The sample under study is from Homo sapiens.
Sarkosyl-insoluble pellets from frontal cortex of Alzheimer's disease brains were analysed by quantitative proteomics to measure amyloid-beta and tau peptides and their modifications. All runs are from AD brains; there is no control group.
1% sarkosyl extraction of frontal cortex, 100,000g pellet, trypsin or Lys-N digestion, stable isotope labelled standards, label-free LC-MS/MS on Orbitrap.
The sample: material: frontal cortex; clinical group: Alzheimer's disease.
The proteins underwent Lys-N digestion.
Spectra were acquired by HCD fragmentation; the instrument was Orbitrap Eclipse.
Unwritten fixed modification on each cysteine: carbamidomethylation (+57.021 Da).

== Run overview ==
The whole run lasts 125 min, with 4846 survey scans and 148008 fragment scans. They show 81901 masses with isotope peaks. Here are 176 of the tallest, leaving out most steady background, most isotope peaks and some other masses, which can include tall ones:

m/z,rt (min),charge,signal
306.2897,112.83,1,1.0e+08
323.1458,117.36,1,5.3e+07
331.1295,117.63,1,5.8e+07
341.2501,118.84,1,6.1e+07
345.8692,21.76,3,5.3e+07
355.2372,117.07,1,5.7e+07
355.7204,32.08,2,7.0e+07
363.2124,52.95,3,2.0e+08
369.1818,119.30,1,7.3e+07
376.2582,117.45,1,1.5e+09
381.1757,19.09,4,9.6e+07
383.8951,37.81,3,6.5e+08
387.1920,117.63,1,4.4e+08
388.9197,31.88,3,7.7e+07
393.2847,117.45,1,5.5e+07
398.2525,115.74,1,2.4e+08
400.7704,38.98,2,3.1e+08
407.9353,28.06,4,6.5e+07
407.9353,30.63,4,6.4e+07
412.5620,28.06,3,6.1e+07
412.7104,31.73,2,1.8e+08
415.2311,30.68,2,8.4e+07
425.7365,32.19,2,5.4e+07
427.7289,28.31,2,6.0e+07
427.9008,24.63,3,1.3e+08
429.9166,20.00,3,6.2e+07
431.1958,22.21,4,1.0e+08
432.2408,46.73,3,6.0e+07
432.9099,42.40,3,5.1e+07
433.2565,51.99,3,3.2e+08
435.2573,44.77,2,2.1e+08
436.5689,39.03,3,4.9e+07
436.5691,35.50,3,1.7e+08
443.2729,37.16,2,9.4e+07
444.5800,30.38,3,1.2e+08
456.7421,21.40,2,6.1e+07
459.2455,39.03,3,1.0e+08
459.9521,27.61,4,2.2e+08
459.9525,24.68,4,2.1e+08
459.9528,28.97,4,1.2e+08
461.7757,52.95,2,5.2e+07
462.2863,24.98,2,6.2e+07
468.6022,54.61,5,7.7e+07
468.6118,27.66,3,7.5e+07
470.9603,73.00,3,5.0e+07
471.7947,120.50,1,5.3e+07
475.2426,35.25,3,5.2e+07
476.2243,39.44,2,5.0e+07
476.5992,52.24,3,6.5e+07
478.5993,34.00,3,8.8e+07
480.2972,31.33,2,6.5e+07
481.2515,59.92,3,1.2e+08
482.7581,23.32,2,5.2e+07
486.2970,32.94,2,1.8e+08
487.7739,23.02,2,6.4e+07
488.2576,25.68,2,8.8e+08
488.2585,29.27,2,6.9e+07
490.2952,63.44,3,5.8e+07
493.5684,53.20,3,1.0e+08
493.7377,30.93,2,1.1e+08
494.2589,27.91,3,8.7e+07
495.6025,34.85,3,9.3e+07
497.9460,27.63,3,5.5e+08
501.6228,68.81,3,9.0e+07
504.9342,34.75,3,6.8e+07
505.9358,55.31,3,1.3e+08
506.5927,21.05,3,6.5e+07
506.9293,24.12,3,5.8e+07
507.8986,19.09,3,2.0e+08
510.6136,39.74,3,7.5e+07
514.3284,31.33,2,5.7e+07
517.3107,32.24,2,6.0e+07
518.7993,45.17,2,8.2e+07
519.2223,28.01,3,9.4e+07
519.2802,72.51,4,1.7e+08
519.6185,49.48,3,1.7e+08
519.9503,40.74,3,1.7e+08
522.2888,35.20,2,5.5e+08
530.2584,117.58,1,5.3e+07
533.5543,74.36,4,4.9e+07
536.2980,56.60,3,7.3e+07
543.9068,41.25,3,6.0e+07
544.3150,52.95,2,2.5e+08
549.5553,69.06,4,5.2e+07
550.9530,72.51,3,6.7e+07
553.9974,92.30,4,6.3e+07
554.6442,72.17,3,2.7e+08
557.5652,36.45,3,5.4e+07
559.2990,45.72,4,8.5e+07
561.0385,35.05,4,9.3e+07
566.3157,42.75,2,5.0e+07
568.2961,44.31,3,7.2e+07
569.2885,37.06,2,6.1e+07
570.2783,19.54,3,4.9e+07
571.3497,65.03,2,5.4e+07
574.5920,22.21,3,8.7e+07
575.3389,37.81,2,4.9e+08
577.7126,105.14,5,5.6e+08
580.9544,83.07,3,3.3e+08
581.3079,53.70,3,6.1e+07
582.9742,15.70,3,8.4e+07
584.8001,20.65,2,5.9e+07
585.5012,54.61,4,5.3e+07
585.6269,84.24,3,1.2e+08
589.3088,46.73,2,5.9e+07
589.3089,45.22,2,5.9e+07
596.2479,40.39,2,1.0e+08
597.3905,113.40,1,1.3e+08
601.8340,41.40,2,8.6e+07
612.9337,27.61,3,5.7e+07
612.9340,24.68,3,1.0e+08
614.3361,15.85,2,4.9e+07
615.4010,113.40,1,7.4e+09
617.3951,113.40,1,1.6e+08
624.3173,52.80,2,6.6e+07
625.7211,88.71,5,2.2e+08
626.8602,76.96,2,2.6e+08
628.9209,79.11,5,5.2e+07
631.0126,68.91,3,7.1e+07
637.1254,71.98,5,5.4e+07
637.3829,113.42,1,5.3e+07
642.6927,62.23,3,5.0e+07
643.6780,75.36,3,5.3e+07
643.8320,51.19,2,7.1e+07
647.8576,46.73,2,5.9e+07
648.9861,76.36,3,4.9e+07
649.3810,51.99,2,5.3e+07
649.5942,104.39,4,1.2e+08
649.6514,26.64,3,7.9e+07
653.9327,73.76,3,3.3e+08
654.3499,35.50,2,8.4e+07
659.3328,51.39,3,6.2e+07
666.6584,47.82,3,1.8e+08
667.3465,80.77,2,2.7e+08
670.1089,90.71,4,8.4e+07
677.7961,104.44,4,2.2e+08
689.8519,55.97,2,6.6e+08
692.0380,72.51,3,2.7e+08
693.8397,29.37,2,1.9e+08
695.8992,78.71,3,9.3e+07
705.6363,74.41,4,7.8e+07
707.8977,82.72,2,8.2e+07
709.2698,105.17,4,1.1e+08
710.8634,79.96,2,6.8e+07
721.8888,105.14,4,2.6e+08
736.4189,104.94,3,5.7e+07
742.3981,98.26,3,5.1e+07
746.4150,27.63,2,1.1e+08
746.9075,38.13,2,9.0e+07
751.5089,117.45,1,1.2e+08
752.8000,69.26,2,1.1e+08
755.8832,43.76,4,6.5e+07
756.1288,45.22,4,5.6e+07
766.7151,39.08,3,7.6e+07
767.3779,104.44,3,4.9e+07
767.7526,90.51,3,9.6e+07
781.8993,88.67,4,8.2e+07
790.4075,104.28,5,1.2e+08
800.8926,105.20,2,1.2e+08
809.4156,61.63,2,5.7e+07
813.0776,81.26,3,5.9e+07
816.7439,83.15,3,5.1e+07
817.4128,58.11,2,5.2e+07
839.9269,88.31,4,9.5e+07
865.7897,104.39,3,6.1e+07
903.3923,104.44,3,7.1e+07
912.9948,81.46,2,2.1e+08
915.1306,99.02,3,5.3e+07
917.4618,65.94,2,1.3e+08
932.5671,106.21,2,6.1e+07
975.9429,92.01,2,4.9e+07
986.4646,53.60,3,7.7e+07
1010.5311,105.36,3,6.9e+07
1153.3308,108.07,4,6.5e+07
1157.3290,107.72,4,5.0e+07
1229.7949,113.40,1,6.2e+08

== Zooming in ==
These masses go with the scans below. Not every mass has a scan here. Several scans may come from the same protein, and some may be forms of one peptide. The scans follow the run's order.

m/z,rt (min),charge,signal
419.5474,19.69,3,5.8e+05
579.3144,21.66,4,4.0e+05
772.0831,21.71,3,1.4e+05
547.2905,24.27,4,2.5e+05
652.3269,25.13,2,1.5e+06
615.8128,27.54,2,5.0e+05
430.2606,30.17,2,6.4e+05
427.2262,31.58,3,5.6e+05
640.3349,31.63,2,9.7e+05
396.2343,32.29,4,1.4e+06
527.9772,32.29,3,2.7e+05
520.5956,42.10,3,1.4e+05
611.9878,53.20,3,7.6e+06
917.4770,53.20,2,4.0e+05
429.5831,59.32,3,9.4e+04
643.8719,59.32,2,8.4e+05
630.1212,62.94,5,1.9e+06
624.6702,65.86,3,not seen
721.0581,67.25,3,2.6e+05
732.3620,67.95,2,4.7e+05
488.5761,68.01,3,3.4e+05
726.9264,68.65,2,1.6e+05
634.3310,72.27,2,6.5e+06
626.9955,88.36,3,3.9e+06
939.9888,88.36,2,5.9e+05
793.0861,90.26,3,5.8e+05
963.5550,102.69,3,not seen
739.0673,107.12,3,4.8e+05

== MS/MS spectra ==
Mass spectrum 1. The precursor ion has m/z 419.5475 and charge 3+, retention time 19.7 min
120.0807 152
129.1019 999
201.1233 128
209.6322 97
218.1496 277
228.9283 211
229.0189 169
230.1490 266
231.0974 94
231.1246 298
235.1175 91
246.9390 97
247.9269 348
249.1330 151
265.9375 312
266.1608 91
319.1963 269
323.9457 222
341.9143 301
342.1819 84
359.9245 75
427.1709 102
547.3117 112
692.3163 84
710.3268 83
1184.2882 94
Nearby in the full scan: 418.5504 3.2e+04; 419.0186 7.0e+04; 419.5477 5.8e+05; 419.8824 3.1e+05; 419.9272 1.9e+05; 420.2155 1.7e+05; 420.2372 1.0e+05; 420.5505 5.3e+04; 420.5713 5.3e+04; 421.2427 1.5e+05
Explained peaks:
218.1496  y2 +KA
319.1963  y3 +T
547.3117  y5 +EV
266.1608  b2 +KH
710.3268  b6
201.1233  y2-17
249.1330  b2-17
692.3163  b6-18
Shortlist:
1. KHPMDTEVTKA - 0.90
Source protein: AP-2 complex subunit alpha-2 (AP2A2, O94973)

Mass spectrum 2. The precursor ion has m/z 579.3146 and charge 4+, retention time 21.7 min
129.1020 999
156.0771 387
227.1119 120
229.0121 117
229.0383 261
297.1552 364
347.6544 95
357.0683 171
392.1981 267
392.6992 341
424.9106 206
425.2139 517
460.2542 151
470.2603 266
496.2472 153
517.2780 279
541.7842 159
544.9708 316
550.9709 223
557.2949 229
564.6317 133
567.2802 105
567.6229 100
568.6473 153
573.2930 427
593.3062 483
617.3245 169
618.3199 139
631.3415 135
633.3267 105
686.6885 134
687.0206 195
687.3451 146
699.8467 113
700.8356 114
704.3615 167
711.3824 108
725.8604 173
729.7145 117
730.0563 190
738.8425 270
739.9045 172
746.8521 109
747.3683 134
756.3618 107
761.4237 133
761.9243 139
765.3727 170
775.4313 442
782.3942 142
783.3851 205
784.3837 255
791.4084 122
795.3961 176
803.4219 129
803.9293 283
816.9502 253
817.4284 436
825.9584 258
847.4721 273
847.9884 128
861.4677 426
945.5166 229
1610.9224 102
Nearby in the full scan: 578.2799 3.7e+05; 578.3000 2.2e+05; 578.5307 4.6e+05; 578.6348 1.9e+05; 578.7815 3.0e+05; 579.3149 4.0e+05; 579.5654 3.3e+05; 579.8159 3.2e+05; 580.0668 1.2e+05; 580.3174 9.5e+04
Explained peaks:
156.0771  y1 +H
227.1119  y2 +A
425.2139  y4 +PT
496.2472  y5 +A
593.3062  y6 +P
297.1552  y6^2+
686.6885  y22^3+
129.1020  b2^2+ +KK
739.9045  b15^2+
775.4313  b16^2+ +A
825.9584  b17^2+ +T
550.9709  b17^3+
861.4677  b18^2+ +A
945.5166  b20^2+ +PA
747.3683  y8-18
782.3942  b8-17
816.9502  b17-18^2+
817.4284  b17-17^2+
687.0206  y22^3+ M+1
Shortlist:
1. KKLEGGGERRGAPAAATAPAPTAH - 0.90
Source protein: Histone H1.10 (H1-10, Q92522)

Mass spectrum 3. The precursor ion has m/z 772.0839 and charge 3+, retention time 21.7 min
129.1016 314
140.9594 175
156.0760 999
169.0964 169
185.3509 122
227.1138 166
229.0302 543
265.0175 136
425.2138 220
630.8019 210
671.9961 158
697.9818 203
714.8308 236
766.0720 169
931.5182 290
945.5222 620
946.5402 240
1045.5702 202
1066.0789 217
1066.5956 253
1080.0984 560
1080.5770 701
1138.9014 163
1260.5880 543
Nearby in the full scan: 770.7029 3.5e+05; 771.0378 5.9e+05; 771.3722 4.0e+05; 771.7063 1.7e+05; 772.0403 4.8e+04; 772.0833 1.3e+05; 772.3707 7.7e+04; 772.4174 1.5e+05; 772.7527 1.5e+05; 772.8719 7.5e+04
The same neutral mass as scan 2, at another charge and at about the same time. Recurring here: scan 2's b2^2+, b20^2+, y1, y2 and y4.
Explained peaks:
156.0760  y1 +H
227.1138  y2 +A
425.2138  y4 +PT
129.1016  b2^2+ +KK
945.5222  b20^2+
1080.0984  b23^2+ +PTA
766.0720  precursor-18^3+
169.0964  AP internal
Shortlist:
1. KKLEGGGERRGAPAAATAPAPTAH - 0.60
Source protein: Histone H1.10 (H1-10, Q92522), if the peptide is right

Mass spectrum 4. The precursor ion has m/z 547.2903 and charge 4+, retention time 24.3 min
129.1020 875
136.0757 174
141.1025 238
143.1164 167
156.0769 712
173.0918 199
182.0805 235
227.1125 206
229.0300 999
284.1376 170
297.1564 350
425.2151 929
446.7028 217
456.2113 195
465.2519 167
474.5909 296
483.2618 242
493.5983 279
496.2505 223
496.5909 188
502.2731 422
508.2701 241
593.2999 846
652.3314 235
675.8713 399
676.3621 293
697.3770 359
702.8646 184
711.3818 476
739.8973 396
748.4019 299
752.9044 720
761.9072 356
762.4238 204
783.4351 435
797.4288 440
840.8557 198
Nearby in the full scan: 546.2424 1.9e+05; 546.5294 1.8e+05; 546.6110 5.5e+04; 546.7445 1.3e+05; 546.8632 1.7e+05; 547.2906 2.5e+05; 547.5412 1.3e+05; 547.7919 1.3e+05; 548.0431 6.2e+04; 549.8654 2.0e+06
Against scan 2, the neutral mass is about 128.10 Da lighter. The peaks in common include scan 2's y1, y2, y4, y5, y6 and y6^2+. Moved by the same mass, divided by the ion's charge: scan 2's b15^2+ to 675.8713 (b14^2+ here), b16^2+ to 711.3818 (b15^2+ here), b17^2+ to 761.9072 (b16^2+ here), b17^3+ to 508.2701 (b16^3+ here), b18^2+ to 797.4288 (b17^2+ here).
Explained peaks:
156.0769  y1 +H
227.1125  y2 +A
425.2151  y4 +PT
496.2505  y5 +A
593.2999  y6 +P
297.1564  y6^2+
675.8713  b14^2+
711.3818  b15^2+ +A
474.5909  b15^3+
761.9072  b16^2+ +T
508.2701  b16^3+
797.4288  b17^2+ +A
483.2618  b9-18^2+
702.8646  b15-17^2+
752.9044  b16-18^2+
173.0918  AT internal
Shortlist:
1. KLEGGGERRGAPAAATAPAPTAH - 0.90
Source protein: Histone H1.10 (H1-10, Q92522)

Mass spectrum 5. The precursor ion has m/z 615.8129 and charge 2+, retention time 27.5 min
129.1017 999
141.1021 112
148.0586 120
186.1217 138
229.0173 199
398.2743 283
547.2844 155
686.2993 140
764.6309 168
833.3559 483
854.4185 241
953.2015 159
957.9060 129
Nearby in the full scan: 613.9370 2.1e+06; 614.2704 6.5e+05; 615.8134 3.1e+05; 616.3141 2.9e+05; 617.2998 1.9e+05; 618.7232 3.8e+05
Explained peaks:
148.0586  y1 +E
833.3559  y7
186.1217  b2 +KG
398.2743  b4 +LV
854.4185  b8
Shortlist:
1. KGLVPEDDTKE - 0.90
Source protein: Splicing factor 3A subunit 1 (SF3A1, Q15459)

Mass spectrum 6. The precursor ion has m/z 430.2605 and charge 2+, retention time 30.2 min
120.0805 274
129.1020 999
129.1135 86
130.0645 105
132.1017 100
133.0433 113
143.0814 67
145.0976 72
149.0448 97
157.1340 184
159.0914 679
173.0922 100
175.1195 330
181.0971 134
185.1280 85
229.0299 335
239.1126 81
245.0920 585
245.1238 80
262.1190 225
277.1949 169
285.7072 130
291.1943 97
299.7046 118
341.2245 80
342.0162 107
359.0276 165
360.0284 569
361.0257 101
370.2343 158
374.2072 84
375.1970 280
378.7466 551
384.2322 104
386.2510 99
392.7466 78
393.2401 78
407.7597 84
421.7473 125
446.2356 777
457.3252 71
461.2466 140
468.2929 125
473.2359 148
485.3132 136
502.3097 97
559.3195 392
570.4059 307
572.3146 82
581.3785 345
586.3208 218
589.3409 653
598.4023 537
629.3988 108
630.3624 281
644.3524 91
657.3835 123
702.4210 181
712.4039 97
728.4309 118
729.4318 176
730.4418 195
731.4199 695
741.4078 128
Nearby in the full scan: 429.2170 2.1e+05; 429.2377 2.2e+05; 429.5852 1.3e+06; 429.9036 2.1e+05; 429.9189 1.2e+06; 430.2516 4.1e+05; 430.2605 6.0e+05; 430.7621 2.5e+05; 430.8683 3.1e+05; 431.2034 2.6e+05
Explained peaks:
262.1190  y2 +WG
375.1970  y3 +I
630.3624  y5 +RV
731.4199  y6 +T
386.2510  b3 +KTR
485.3132  b4 +V
598.4023  b5 +I
299.7046  b5^2+
392.7466  b6^2+ +W
468.2929  b4-17
581.3785  b5-17
291.1943  b5-17^2+
384.2322  b6-17^2+
457.3252  a4
570.4059  a5
421.7473  precursor-17^2+
129.1135  imm. R
159.0914  imm. W
Shortlist:
1. KTRVIWG - 0.95
Source protein: Large ribosomal subunit protein eL33 (RPL35A, P18077)
Likely co-fragmented peptide: KSAADLISQARK (3+, m/z 429.92): b5 473.2359, y4 502.3097, b6 586.3208, y5 589.3409, y6 702.4210

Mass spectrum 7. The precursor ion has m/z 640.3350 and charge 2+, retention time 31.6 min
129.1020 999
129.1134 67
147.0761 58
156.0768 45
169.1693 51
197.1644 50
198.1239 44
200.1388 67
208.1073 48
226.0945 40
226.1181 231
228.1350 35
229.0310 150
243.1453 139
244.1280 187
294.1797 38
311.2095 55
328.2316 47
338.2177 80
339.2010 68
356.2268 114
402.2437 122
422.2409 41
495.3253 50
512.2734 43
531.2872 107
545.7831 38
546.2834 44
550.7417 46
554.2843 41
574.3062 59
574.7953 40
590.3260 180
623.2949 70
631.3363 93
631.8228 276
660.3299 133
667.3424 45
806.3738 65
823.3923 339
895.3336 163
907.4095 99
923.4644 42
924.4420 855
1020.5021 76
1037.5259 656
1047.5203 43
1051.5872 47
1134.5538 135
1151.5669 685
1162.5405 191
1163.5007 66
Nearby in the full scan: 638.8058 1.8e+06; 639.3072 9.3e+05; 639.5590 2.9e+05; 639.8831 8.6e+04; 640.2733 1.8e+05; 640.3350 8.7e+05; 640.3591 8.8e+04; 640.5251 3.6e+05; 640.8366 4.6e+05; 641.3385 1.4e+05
Explained peaks:
402.2437  y3 +LRN
531.2872  y4 +E
660.3299  y5 +E
823.3923  y6 +Y
924.4420  y7 +T
1037.5259  y8 +I
1151.5669  y9 +N
243.1453  b2 +KN
356.2268  b3 +I
574.3062  b9^2+
806.3738  y6-17
907.4095  y7-17
1020.5021  y8-17
1134.5538  y9-17
226.1181  b2-17
338.2177  b3-18
339.2010  b3-17
328.2316  a3
631.3363  precursor-18^2+
631.8228  precursor-17^2+
200.1388  NI-28 internal
228.1350  NI internal
129.1134  imm. R
Shortlist:
1. KNITYEELRN - 0.99
Source protein: OCIA domain-containing protein 1 (OCIAD1, Q9NX40)

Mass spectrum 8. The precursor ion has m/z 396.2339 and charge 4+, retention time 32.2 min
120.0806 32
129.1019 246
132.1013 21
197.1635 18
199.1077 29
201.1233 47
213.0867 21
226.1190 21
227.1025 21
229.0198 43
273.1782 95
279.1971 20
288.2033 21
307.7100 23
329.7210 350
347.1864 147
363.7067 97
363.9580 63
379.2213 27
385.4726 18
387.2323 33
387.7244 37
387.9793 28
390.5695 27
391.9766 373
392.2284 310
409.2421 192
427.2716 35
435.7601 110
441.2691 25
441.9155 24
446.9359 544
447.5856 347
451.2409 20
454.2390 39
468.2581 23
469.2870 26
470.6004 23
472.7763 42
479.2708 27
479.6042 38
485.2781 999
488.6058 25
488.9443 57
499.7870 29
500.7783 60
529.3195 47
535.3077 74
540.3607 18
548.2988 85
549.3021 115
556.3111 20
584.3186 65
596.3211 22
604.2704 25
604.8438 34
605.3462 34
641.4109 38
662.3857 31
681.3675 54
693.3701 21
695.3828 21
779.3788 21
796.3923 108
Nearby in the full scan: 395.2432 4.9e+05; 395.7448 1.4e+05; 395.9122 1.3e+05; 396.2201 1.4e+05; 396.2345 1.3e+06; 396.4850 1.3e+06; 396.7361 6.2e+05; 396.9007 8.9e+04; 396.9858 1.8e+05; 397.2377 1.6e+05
Explained peaks:
132.1013  y1 +L
288.2033  y2 +R
279.1971  y4^2+ +LR
329.7210  y5^2+ +T
387.2323  y6^2+ +D
435.7601  y7^2+ +P
499.7870  y8^2+ +Q
535.3077  y9^2+ +A
409.2421  y10^3+ +R
446.9359  y11^3+ +L
485.2781  y12^3+ +D
427.2716  y3-17
540.3607  y4-17
641.4109  y5-17
604.8438  y10-17^2+
226.1190  b2-18
227.1025  b2-17
695.3828  b6-17
454.2390  b8-17^2+
391.9766  precursor-17^4+
213.0867  PD internal
469.2870  LRAQ internal
392.2284  precursor-17^4+ M+1
605.3462  y10-17^2+ M+1
Shortlist:
1. KDLRAQPDTLRRL - 0.99
Source protein: Rho-related GTP-binding protein RhoG (RHOG, P84095)

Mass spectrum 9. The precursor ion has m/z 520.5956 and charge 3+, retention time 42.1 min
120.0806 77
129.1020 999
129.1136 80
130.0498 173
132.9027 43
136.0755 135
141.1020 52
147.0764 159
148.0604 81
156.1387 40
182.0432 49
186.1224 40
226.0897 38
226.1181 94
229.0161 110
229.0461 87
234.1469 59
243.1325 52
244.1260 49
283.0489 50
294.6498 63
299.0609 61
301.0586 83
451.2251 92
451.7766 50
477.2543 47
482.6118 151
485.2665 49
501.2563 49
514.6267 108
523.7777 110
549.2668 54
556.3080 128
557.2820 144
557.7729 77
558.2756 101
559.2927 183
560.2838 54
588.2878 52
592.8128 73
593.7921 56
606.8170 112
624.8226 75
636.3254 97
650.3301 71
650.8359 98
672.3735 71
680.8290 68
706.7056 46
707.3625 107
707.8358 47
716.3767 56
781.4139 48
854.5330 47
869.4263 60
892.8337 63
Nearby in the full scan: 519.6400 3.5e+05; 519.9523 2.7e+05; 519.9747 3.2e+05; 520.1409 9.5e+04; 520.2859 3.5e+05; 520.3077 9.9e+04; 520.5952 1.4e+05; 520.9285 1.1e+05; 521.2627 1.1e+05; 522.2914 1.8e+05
Explained peaks:
147.0764  y1 +Q
672.3735  y6
244.1260  b2 +KD
558.2756  b10^2+
593.7921  b11^2+ +A
650.3301  b12^2+ +I
707.3625  b13^2+ +N
130.0498  y1-17
707.8358  y13-17^2+
226.1181  b2-18
549.2668  b10-18^2+
129.1136  imm. R
650.8359  b12^2+ M+1
Shortlist:
1. KDVSDEDVARAINQ - 0.85
Source protein: Vacuolar protein sorting-associated protein 16 homolog (VPS16, Q9H269)

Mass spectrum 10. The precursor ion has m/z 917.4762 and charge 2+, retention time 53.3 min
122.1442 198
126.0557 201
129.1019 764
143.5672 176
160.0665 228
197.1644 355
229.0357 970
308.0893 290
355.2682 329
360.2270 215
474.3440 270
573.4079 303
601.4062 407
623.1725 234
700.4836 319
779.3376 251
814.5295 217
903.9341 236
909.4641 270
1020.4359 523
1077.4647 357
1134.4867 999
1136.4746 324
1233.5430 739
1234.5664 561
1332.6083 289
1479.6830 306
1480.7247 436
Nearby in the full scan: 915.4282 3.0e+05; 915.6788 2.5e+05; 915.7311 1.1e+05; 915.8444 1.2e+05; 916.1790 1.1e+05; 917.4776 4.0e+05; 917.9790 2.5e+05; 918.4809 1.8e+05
Explained peaks:
308.0893  y2 +CE
779.3376  y7
1020.4359  y10 +PGS
1077.4647  y11 +G
1134.4867  y12 +G
1233.5430  y13 +V
1332.6083  y14 +V
1479.6830  y15 +F
355.2682  b3 +KII
601.4062  b5 +FV
700.4836  b6 +V
814.5295  b8 +GG
573.4079  a5
360.2270  IFV internal
Shortlist:
1. KIIFVVGGPGSGKGTQCE - 0.90
Source protein: Adenylate kinase isoenzyme 1 (AK1, P00568)

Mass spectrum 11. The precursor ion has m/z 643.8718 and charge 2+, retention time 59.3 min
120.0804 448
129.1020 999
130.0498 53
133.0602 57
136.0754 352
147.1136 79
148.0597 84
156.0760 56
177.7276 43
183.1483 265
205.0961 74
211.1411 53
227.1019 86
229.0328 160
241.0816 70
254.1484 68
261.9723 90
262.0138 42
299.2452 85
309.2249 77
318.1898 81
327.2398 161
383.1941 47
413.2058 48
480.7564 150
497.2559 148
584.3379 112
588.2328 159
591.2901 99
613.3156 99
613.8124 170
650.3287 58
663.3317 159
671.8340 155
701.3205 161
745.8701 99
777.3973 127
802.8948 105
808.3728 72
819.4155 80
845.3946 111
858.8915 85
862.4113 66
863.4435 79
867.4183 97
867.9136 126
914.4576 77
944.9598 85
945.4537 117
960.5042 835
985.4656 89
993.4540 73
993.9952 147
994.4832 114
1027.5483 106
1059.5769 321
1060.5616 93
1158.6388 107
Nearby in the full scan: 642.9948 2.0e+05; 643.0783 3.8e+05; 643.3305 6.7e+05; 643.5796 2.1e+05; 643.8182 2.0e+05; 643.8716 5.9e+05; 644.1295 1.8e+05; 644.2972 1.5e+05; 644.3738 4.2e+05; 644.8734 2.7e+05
Explained peaks:
147.1136  y1 +K
863.4435  y7
960.5042  y8 +P
480.7564  y8^2+
1059.5769  y9 +V
1158.6388  y10 +V
327.2398  b3 +KVV
914.4576  b8
1027.5483  b9 +I
129.1020  y1-18
211.1411  b2-17
309.2249  b3-18
299.2452  a3
588.2328  PEMTE internal
701.3205  PEMTEI internal
Shortlist:
1. KVVPEMTEILK - 0.99
Source protein: Electron transfer flavoprotein subunit alpha, mitochondrial (ETFA, P13804)

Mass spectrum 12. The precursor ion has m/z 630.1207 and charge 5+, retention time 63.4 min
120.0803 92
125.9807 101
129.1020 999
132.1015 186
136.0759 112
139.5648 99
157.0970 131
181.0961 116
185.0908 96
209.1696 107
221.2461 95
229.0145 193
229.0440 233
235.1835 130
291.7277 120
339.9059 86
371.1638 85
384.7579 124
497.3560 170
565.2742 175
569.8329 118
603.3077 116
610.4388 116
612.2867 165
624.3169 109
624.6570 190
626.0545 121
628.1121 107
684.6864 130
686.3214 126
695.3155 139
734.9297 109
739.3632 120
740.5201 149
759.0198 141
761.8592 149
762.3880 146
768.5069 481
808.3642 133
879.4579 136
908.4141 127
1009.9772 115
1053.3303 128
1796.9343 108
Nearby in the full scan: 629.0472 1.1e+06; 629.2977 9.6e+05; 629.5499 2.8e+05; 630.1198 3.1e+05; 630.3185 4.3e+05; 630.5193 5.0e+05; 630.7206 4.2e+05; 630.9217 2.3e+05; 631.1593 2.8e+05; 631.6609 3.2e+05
Explained peaks: nothing assigned
Shortlist: no reliable match

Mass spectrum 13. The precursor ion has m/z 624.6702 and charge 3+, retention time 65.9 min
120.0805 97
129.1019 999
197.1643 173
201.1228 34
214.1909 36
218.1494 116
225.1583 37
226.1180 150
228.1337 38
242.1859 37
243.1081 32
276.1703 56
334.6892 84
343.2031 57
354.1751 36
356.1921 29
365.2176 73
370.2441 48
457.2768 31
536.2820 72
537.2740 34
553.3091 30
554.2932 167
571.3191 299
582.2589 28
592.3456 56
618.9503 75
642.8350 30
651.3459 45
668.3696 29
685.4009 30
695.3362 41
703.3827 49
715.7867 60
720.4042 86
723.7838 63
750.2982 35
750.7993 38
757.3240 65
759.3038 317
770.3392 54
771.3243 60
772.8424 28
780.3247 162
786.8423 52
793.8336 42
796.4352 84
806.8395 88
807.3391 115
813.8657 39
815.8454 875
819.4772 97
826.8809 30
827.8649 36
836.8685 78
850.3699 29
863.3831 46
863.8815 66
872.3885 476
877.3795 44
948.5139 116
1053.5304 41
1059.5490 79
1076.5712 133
Explained peaks:
218.1494  y2 +KA
365.2176  y3 +F
592.3456  y5 +NI
720.4042  y6 +Q
819.4772  y7 +V
948.5139  y8 +E
1076.5712  y9 +Q
651.3459  y11^2+ +PQ
370.2441  b3 +KQL
457.2768  b4 +S
571.3191  b5 +N
668.3696  b6 +P
334.6892  b6^2+
796.4352  b7 +Q
1053.5304  b9 +QE
201.1228  y2-17
703.3827  y6-17
1059.5490  y9-17
642.8350  y11-17^2+
120.0805  b2-18^2+
553.3091  b5-18
554.2932  b5-17
354.1751  PQQ internal
356.1921  QNI internal
Shortlist:
1. KQLSNPQQEVQNIFKA - 0.98
Source protein: AP-2 complex subunit alpha-2 (AP2A2, O94973)

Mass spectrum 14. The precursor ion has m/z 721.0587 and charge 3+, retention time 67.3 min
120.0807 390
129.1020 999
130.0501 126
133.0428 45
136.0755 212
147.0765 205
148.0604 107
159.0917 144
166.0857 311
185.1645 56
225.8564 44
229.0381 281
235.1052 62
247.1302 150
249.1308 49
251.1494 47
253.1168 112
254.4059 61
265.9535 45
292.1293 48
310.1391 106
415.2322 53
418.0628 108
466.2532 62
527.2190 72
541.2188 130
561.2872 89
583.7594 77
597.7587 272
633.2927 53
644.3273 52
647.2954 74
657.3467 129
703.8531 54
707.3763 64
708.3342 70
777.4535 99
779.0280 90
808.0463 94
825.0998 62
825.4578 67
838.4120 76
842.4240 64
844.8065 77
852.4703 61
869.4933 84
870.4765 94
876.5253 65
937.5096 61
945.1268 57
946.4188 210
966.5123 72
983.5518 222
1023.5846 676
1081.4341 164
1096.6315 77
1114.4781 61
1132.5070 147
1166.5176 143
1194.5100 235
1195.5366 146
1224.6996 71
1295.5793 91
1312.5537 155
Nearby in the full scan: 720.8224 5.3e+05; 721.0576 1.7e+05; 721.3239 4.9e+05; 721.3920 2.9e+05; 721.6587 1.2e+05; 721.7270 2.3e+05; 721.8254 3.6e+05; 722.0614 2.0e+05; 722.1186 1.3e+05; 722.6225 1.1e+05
Explained peaks:
166.0857  y1 +F
253.1168  y2 +S
310.1391  y3 +G
838.4120  y9
870.4765  b8
983.5518  b9 +L
1096.6315  b10 +L
1224.6996  b11 +Q
869.4933  b17^2+
235.1052  y2-18
292.1293  y3-18
966.5123  b9-17
825.4578  b16-17^2+
120.0807  imm. F
Shortlist:
1. KALVQNDTLLQVKGTGANGSF - 0.90
Source protein: Histone H1.10 (H1-10, Q92522)

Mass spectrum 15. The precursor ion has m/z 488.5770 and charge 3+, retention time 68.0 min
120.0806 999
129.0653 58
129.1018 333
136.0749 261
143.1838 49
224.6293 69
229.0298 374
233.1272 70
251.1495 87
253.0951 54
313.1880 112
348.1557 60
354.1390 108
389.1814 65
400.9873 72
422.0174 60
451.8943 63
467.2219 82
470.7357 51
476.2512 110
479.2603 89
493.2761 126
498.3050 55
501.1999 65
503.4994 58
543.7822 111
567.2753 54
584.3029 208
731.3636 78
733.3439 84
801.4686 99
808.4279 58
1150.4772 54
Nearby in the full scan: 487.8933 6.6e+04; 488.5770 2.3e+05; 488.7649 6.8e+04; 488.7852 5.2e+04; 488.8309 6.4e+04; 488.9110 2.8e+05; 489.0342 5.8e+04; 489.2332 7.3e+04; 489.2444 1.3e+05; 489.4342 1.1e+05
Explained peaks:
584.3029  y5
731.3636  y6 +F
313.1880  b3 +KSP
476.2512  b4 +Y
733.3439  b6 +QE
233.1272  y4-18^2+
567.2753  y9-18^2+
251.1495  HL internal
253.0951  DH internal
348.1557  SPY internal
354.1390  TDH internal
389.1814  PYQ internal
467.2219  TDHL internal
120.0806  imm. F
136.0749  imm. Y
Shortlist:
1. KSPYQEFTDHLV - 0.90
Source protein: Small ribosomal subunit protein uS5 (RPS2, P15880)

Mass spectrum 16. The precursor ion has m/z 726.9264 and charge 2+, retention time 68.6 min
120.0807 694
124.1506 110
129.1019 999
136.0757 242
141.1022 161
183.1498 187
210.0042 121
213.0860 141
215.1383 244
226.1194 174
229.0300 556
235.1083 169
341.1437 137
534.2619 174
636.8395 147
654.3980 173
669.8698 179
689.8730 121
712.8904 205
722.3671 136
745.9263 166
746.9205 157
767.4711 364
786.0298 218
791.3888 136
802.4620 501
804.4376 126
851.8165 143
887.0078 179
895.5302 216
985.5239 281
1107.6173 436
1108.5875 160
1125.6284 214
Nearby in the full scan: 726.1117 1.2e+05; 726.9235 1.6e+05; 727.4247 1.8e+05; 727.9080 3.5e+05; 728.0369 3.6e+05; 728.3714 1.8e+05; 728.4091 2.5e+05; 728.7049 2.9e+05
Explained peaks:
215.1383  y2 +VP
654.3980  b6
767.4711  b7 +I
895.5302  b8 +Q
1125.6284  b10 +ET
1107.6173  b10-18
1108.5875  b10-17
Shortlist:
1. KVQAQVIQETIVP - 0.90
Source protein: Splicing factor 3A subunit 1 (SF3A1, Q15459)

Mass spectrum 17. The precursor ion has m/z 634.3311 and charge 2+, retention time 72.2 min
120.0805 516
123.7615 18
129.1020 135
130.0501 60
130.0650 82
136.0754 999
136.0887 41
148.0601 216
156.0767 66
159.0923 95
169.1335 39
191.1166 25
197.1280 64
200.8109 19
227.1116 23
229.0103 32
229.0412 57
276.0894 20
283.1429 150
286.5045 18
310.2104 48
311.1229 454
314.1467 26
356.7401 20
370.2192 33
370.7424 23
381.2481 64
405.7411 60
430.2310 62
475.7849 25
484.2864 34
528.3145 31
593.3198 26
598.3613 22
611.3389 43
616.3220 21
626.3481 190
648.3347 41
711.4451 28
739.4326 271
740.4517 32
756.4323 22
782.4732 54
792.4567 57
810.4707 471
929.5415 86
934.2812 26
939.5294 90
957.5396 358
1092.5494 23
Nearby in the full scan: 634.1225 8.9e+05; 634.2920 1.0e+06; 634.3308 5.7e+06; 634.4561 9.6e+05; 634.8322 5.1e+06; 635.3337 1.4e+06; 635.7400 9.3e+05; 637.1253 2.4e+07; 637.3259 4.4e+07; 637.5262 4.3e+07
Explained peaks:
148.0601  y1 +E
311.1229  y2 +Y
430.2310  b4
626.3481  b6 +PV
739.4326  b7 +I
370.2192  b7^2+
810.4707  b8 +A
405.7411  b8^2+
957.5396  b9 +F
130.0501  y1-18
792.4567  b8-18
939.5294  b9-18
782.4732  a8
929.5415  a9
169.1335  PV-28 internal
197.1280  PV internal
310.2104  PVI internal
381.2481  PVIA internal
528.3145  PVIAF internal
120.0805  imm. F
136.0754  imm. Y
Shortlist:
1. KATEPVIAFYE - 0.99
Source protein: Adenylate kinase isoenzyme 1 (AK1, P00568)

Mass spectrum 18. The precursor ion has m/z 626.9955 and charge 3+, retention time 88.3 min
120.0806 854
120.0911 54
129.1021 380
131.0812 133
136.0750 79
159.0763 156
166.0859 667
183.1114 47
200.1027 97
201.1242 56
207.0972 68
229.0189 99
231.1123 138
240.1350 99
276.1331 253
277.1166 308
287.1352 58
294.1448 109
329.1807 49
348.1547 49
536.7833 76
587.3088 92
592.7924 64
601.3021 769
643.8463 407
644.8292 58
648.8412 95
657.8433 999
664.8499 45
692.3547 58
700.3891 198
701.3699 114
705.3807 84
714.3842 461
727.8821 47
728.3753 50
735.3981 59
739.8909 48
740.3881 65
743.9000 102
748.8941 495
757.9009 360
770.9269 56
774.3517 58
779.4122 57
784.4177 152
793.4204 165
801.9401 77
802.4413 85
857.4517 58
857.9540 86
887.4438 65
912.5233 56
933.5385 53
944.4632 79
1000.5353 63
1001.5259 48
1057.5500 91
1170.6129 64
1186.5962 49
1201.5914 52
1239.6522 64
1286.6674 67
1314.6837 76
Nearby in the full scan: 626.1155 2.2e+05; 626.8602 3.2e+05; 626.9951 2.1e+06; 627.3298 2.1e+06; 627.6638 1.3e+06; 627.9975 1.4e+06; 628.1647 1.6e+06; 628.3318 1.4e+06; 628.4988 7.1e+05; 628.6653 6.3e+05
Explained peaks:
166.0859  y1 +F
294.1448  y2 +Q
329.1807  b3 +KEA
912.5233  b8
536.7833  b9^2+ +C
1201.5914  b10 +E
601.3021  b10^2+
1314.6837  b11 +L
657.8433  b11^2+
714.3842  b12^2+ +L
757.9009  b13^2+ +S
793.4204  b14^2+ +A
857.4517  b15^2+ +Q
276.1331  y2-18
277.1166  y2-17
348.1547  y3-17
240.1350  b2-18
592.7924  b10-17^2+
648.8412  b11-18^2+
705.3807  b12-18^2+
748.8941  b13-18^2+
784.4177  b14-18^2+
131.0812  SA-28 internal
159.0763  SA internal
183.1114  LS-18 internal
200.1027  AQ internal
201.1242  LS internal
287.1352  SAQ internal
120.0806  imm. F
857.9540  b15^2+ M+1
Shortlist:
1. KEAVSQRLCELLSAQF - 0.99
Source protein: AP-2 complex subunit alpha-2 (AP2A2, O94973)

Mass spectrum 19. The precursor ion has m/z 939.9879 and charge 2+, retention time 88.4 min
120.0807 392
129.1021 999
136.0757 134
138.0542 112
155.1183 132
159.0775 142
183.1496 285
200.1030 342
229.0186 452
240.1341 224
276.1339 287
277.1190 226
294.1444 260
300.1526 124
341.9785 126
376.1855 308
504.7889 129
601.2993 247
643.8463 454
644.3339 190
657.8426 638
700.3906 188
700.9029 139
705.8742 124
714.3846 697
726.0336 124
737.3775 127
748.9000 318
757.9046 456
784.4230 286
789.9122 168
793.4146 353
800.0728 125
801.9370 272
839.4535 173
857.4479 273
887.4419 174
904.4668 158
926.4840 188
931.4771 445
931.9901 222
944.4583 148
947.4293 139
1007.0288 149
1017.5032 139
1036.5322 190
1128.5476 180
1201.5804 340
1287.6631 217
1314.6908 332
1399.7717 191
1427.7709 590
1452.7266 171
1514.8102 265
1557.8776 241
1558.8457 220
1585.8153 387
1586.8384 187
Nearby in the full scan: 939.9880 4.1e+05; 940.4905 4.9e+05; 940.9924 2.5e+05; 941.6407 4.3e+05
Same neutral mass as scan 18, in a different charge state and at about the same time. The peaks in common include that scan's b10^2+, b11, b11^2+, b12^2+, b13^2+, b14^2+, b15^2+ and y2.
Explained peaks:
294.1444  y2 +QF
1201.5804  b10
601.2993  b10^2+
1314.6908  b11 +L
657.8426  b11^2+
1427.7709  b12 +L
714.3846  b12^2+
1514.8102  b13 +S
757.9046  b13^2+
1585.8153  b14 +A
793.4146  b14^2+
857.4479  b15^2+ +Q
276.1339  y2-18
277.1190  y2-17
240.1341  b2-18
705.8742  b12-17^2+
748.9000  b13-18^2+
784.4230  b14-18^2+
1399.7717  a12
931.4771  precursor-17^2+
159.0775  SA internal
200.1030  AQ internal
300.1526  EAV internal
120.0807  imm. F
Shortlist:
1. KEAVSQRLCELLSAQF - 0.90
Source protein: AP-2 complex subunit alpha-2 (AP2A2, O94973)

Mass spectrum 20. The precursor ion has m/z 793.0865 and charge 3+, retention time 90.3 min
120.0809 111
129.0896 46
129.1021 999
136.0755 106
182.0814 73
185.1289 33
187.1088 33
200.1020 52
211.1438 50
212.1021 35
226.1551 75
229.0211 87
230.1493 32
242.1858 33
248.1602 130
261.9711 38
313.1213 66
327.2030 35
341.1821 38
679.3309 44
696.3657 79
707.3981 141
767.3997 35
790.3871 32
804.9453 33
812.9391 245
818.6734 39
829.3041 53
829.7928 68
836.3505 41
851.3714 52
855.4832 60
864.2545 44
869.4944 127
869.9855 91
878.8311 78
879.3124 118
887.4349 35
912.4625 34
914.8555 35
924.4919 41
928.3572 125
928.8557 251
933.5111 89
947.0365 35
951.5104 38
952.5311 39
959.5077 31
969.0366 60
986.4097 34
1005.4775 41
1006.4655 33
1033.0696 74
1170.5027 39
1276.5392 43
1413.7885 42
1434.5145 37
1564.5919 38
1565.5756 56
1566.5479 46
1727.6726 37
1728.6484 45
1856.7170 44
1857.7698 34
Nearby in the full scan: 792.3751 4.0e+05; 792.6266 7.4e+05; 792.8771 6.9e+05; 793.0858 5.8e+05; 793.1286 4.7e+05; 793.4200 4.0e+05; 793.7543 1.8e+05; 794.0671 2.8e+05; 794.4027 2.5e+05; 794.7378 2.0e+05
Explained peaks:
182.0814  y1 +Y
313.1213  y2 +M
230.1493  b2 +KT
1413.7885  b12
707.3981  b12^2+
812.9391  b14^2+ +PN
869.4944  b15^2+ +L
933.5111  b16^2+ +Q
969.0366  b17^2+ +A
1033.0696  b18^2+ +Q
136.0755  imm. Y
Shortlist:
1. KTTQIGCLLRLEPNLQAQMY - 0.90
Source protein: AP-2 complex subunit alpha-2 (AP2A2, O94973)

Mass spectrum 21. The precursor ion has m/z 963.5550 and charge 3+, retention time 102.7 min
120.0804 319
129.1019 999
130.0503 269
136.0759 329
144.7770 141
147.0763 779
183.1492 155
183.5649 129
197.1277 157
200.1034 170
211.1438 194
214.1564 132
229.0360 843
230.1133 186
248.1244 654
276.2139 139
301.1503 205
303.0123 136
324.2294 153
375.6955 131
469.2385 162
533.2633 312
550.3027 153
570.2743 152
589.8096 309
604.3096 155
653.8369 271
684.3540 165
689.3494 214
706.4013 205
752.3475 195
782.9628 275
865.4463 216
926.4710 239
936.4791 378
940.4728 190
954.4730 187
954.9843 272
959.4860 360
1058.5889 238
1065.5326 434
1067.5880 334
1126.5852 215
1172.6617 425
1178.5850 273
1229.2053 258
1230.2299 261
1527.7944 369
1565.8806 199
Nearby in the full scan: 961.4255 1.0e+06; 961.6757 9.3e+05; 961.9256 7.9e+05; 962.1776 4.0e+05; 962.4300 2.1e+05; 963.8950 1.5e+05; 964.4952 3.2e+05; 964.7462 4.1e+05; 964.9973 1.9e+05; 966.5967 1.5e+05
Explained peaks:
147.0763  y1 +Q
248.1244  y2 +T
782.9628  b14^2+
1067.5880  b19^2+
1172.6617  b21^2+ +PL
1229.2053  b22^2+ +I
130.0503  y1-17
230.1133  y2-18
301.1503  y3-18
211.1438  b2-17
324.2294  b3-17
1058.5889  b19-18^2+
570.2743  PEELT internal
136.0759  imm. Y
Shortlist:
1. KVLVAQHDVYKGLLPEELTPLILATQ - 0.60
Source protein: Electron transfer flavoprotein subunit alpha, mitochondrial (ETFA, P13804), if the peptide is right

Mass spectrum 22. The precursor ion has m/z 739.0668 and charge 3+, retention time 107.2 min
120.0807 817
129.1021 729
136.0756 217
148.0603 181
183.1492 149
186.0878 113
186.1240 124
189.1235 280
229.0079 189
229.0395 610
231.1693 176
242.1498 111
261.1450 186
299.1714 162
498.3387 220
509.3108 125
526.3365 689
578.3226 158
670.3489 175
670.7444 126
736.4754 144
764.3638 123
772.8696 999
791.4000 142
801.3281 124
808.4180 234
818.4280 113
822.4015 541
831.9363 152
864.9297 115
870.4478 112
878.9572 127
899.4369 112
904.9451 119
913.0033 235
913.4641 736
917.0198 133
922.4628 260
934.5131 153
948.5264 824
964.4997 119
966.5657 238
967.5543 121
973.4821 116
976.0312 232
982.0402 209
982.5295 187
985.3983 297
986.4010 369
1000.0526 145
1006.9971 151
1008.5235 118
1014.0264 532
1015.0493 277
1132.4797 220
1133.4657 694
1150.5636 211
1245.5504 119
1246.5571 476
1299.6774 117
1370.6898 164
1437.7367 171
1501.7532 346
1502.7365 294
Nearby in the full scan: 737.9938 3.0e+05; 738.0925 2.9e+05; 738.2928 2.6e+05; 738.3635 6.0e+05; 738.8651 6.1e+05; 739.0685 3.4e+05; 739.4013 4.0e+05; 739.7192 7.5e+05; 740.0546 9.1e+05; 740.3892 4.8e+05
Explained peaks:
189.1235  y2 +VA
922.4628  y8
1150.5636  y10 +LD
186.1240  b2 +KG
526.3365  b5 +QLV
736.4754  b7 +PL
966.5657  b9 +ET
913.0033  b16^2+
948.5264  b17^2+ +A
1014.0264  b18^2+ +M
973.4821  y9-64
509.3108  b5-17
498.3387  a5
299.1714  GQL internal
Shortlist:
1. KGQLVPLETVLDM[Oxidation]LRDAMVA - 0.90
Source protein: Adenylate kinase isoenzyme 1 (AK1, P00568)

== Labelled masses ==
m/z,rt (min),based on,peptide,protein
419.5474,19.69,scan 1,KHPMDTEVTKA,AP2A2
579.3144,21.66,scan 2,KKLEGGGERRGAPAAATAPAPTAH,H1-10
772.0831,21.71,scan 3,KKLEGGGERRGAPAAATAPAPTAH (uncertain),"H1-10, if the peptide is right"
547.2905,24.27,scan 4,KLEGGGERRGAPAAATAPAPTAH,H1-10
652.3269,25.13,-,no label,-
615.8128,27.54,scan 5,KGLVPEDDTKE,SF3A1
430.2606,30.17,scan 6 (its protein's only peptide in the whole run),KTRVIWG,RPL35A (rests on one peptide)
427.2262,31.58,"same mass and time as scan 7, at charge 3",KNITYEELRN,OCIAD1
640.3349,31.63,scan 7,KNITYEELRN,OCIAD1
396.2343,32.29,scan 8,KDLRAQPDTLRRL,RHOG
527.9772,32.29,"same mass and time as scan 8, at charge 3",KDLRAQPDTLRRL,RHOG
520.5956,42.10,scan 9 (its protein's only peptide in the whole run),KDVSDEDVARAINQ,VPS16 (rests on one peptide)
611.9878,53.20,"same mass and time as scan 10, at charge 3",KIIFVVGGPGSGKGTQCE,AK1
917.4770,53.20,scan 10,KIIFVVGGPGSGKGTQCE,AK1
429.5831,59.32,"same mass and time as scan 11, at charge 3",KVVPEMTEILK,ETFA
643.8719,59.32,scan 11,KVVPEMTEILK,ETFA
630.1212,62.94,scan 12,no label,-
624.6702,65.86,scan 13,KQLSNPQQEVQNIFKA,AP2A2
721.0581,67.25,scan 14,KALVQNDTLLQVKGTGANGSF,H1-10
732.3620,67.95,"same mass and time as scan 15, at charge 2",KSPYQEFTDHLV,RPS2
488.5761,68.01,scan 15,KSPYQEFTDHLV,RPS2
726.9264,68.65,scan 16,KVQAQVIQETIVP,SF3A1
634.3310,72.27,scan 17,KATEPVIAFYE,AK1
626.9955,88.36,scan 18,KEAVSQRLCELLSAQF,AP2A2
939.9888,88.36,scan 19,KEAVSQRLCELLSAQF,AP2A2
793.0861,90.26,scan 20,KTTQIGCLLRLEPNLQAQMY,AP2A2
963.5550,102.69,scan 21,KVLVAQHDVYKGLLPEELTPLILATQ (uncertain),"ETFA, if the peptide is right"
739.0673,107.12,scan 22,KGQLVPLETVLDM[Oxidation]LRDAMVA,AK1

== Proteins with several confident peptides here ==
- Scans 1, 13, 18, 19 and 20: 4 peptides of AP-2 complex subunit alpha-2 (AP2A2, O94973). These scans cover residues 842-868, 897-916 and 924-939 of its 939 residues.
- Scans 2, 4 and 14: 3 peptides of Histone H1.10 (H1-10, Q92522). These scans cover residues 94-114 and 119-142 of its 213 residues. Scan 3 may belong here too.
- Scans 5 and 16: 2 peptides of Splicing factor 3A subunit 1 (SF3A1, Q15459). These scans cover residues 131-143 and 533-543 of its 793 residues.
- Scans 10, 17 and 22: 3 peptides of Adenylate kinase isoenzyme 1 (AK1, P00568). These scans cover residues 9-26, 63-82 and 155-165 of its 194 residues.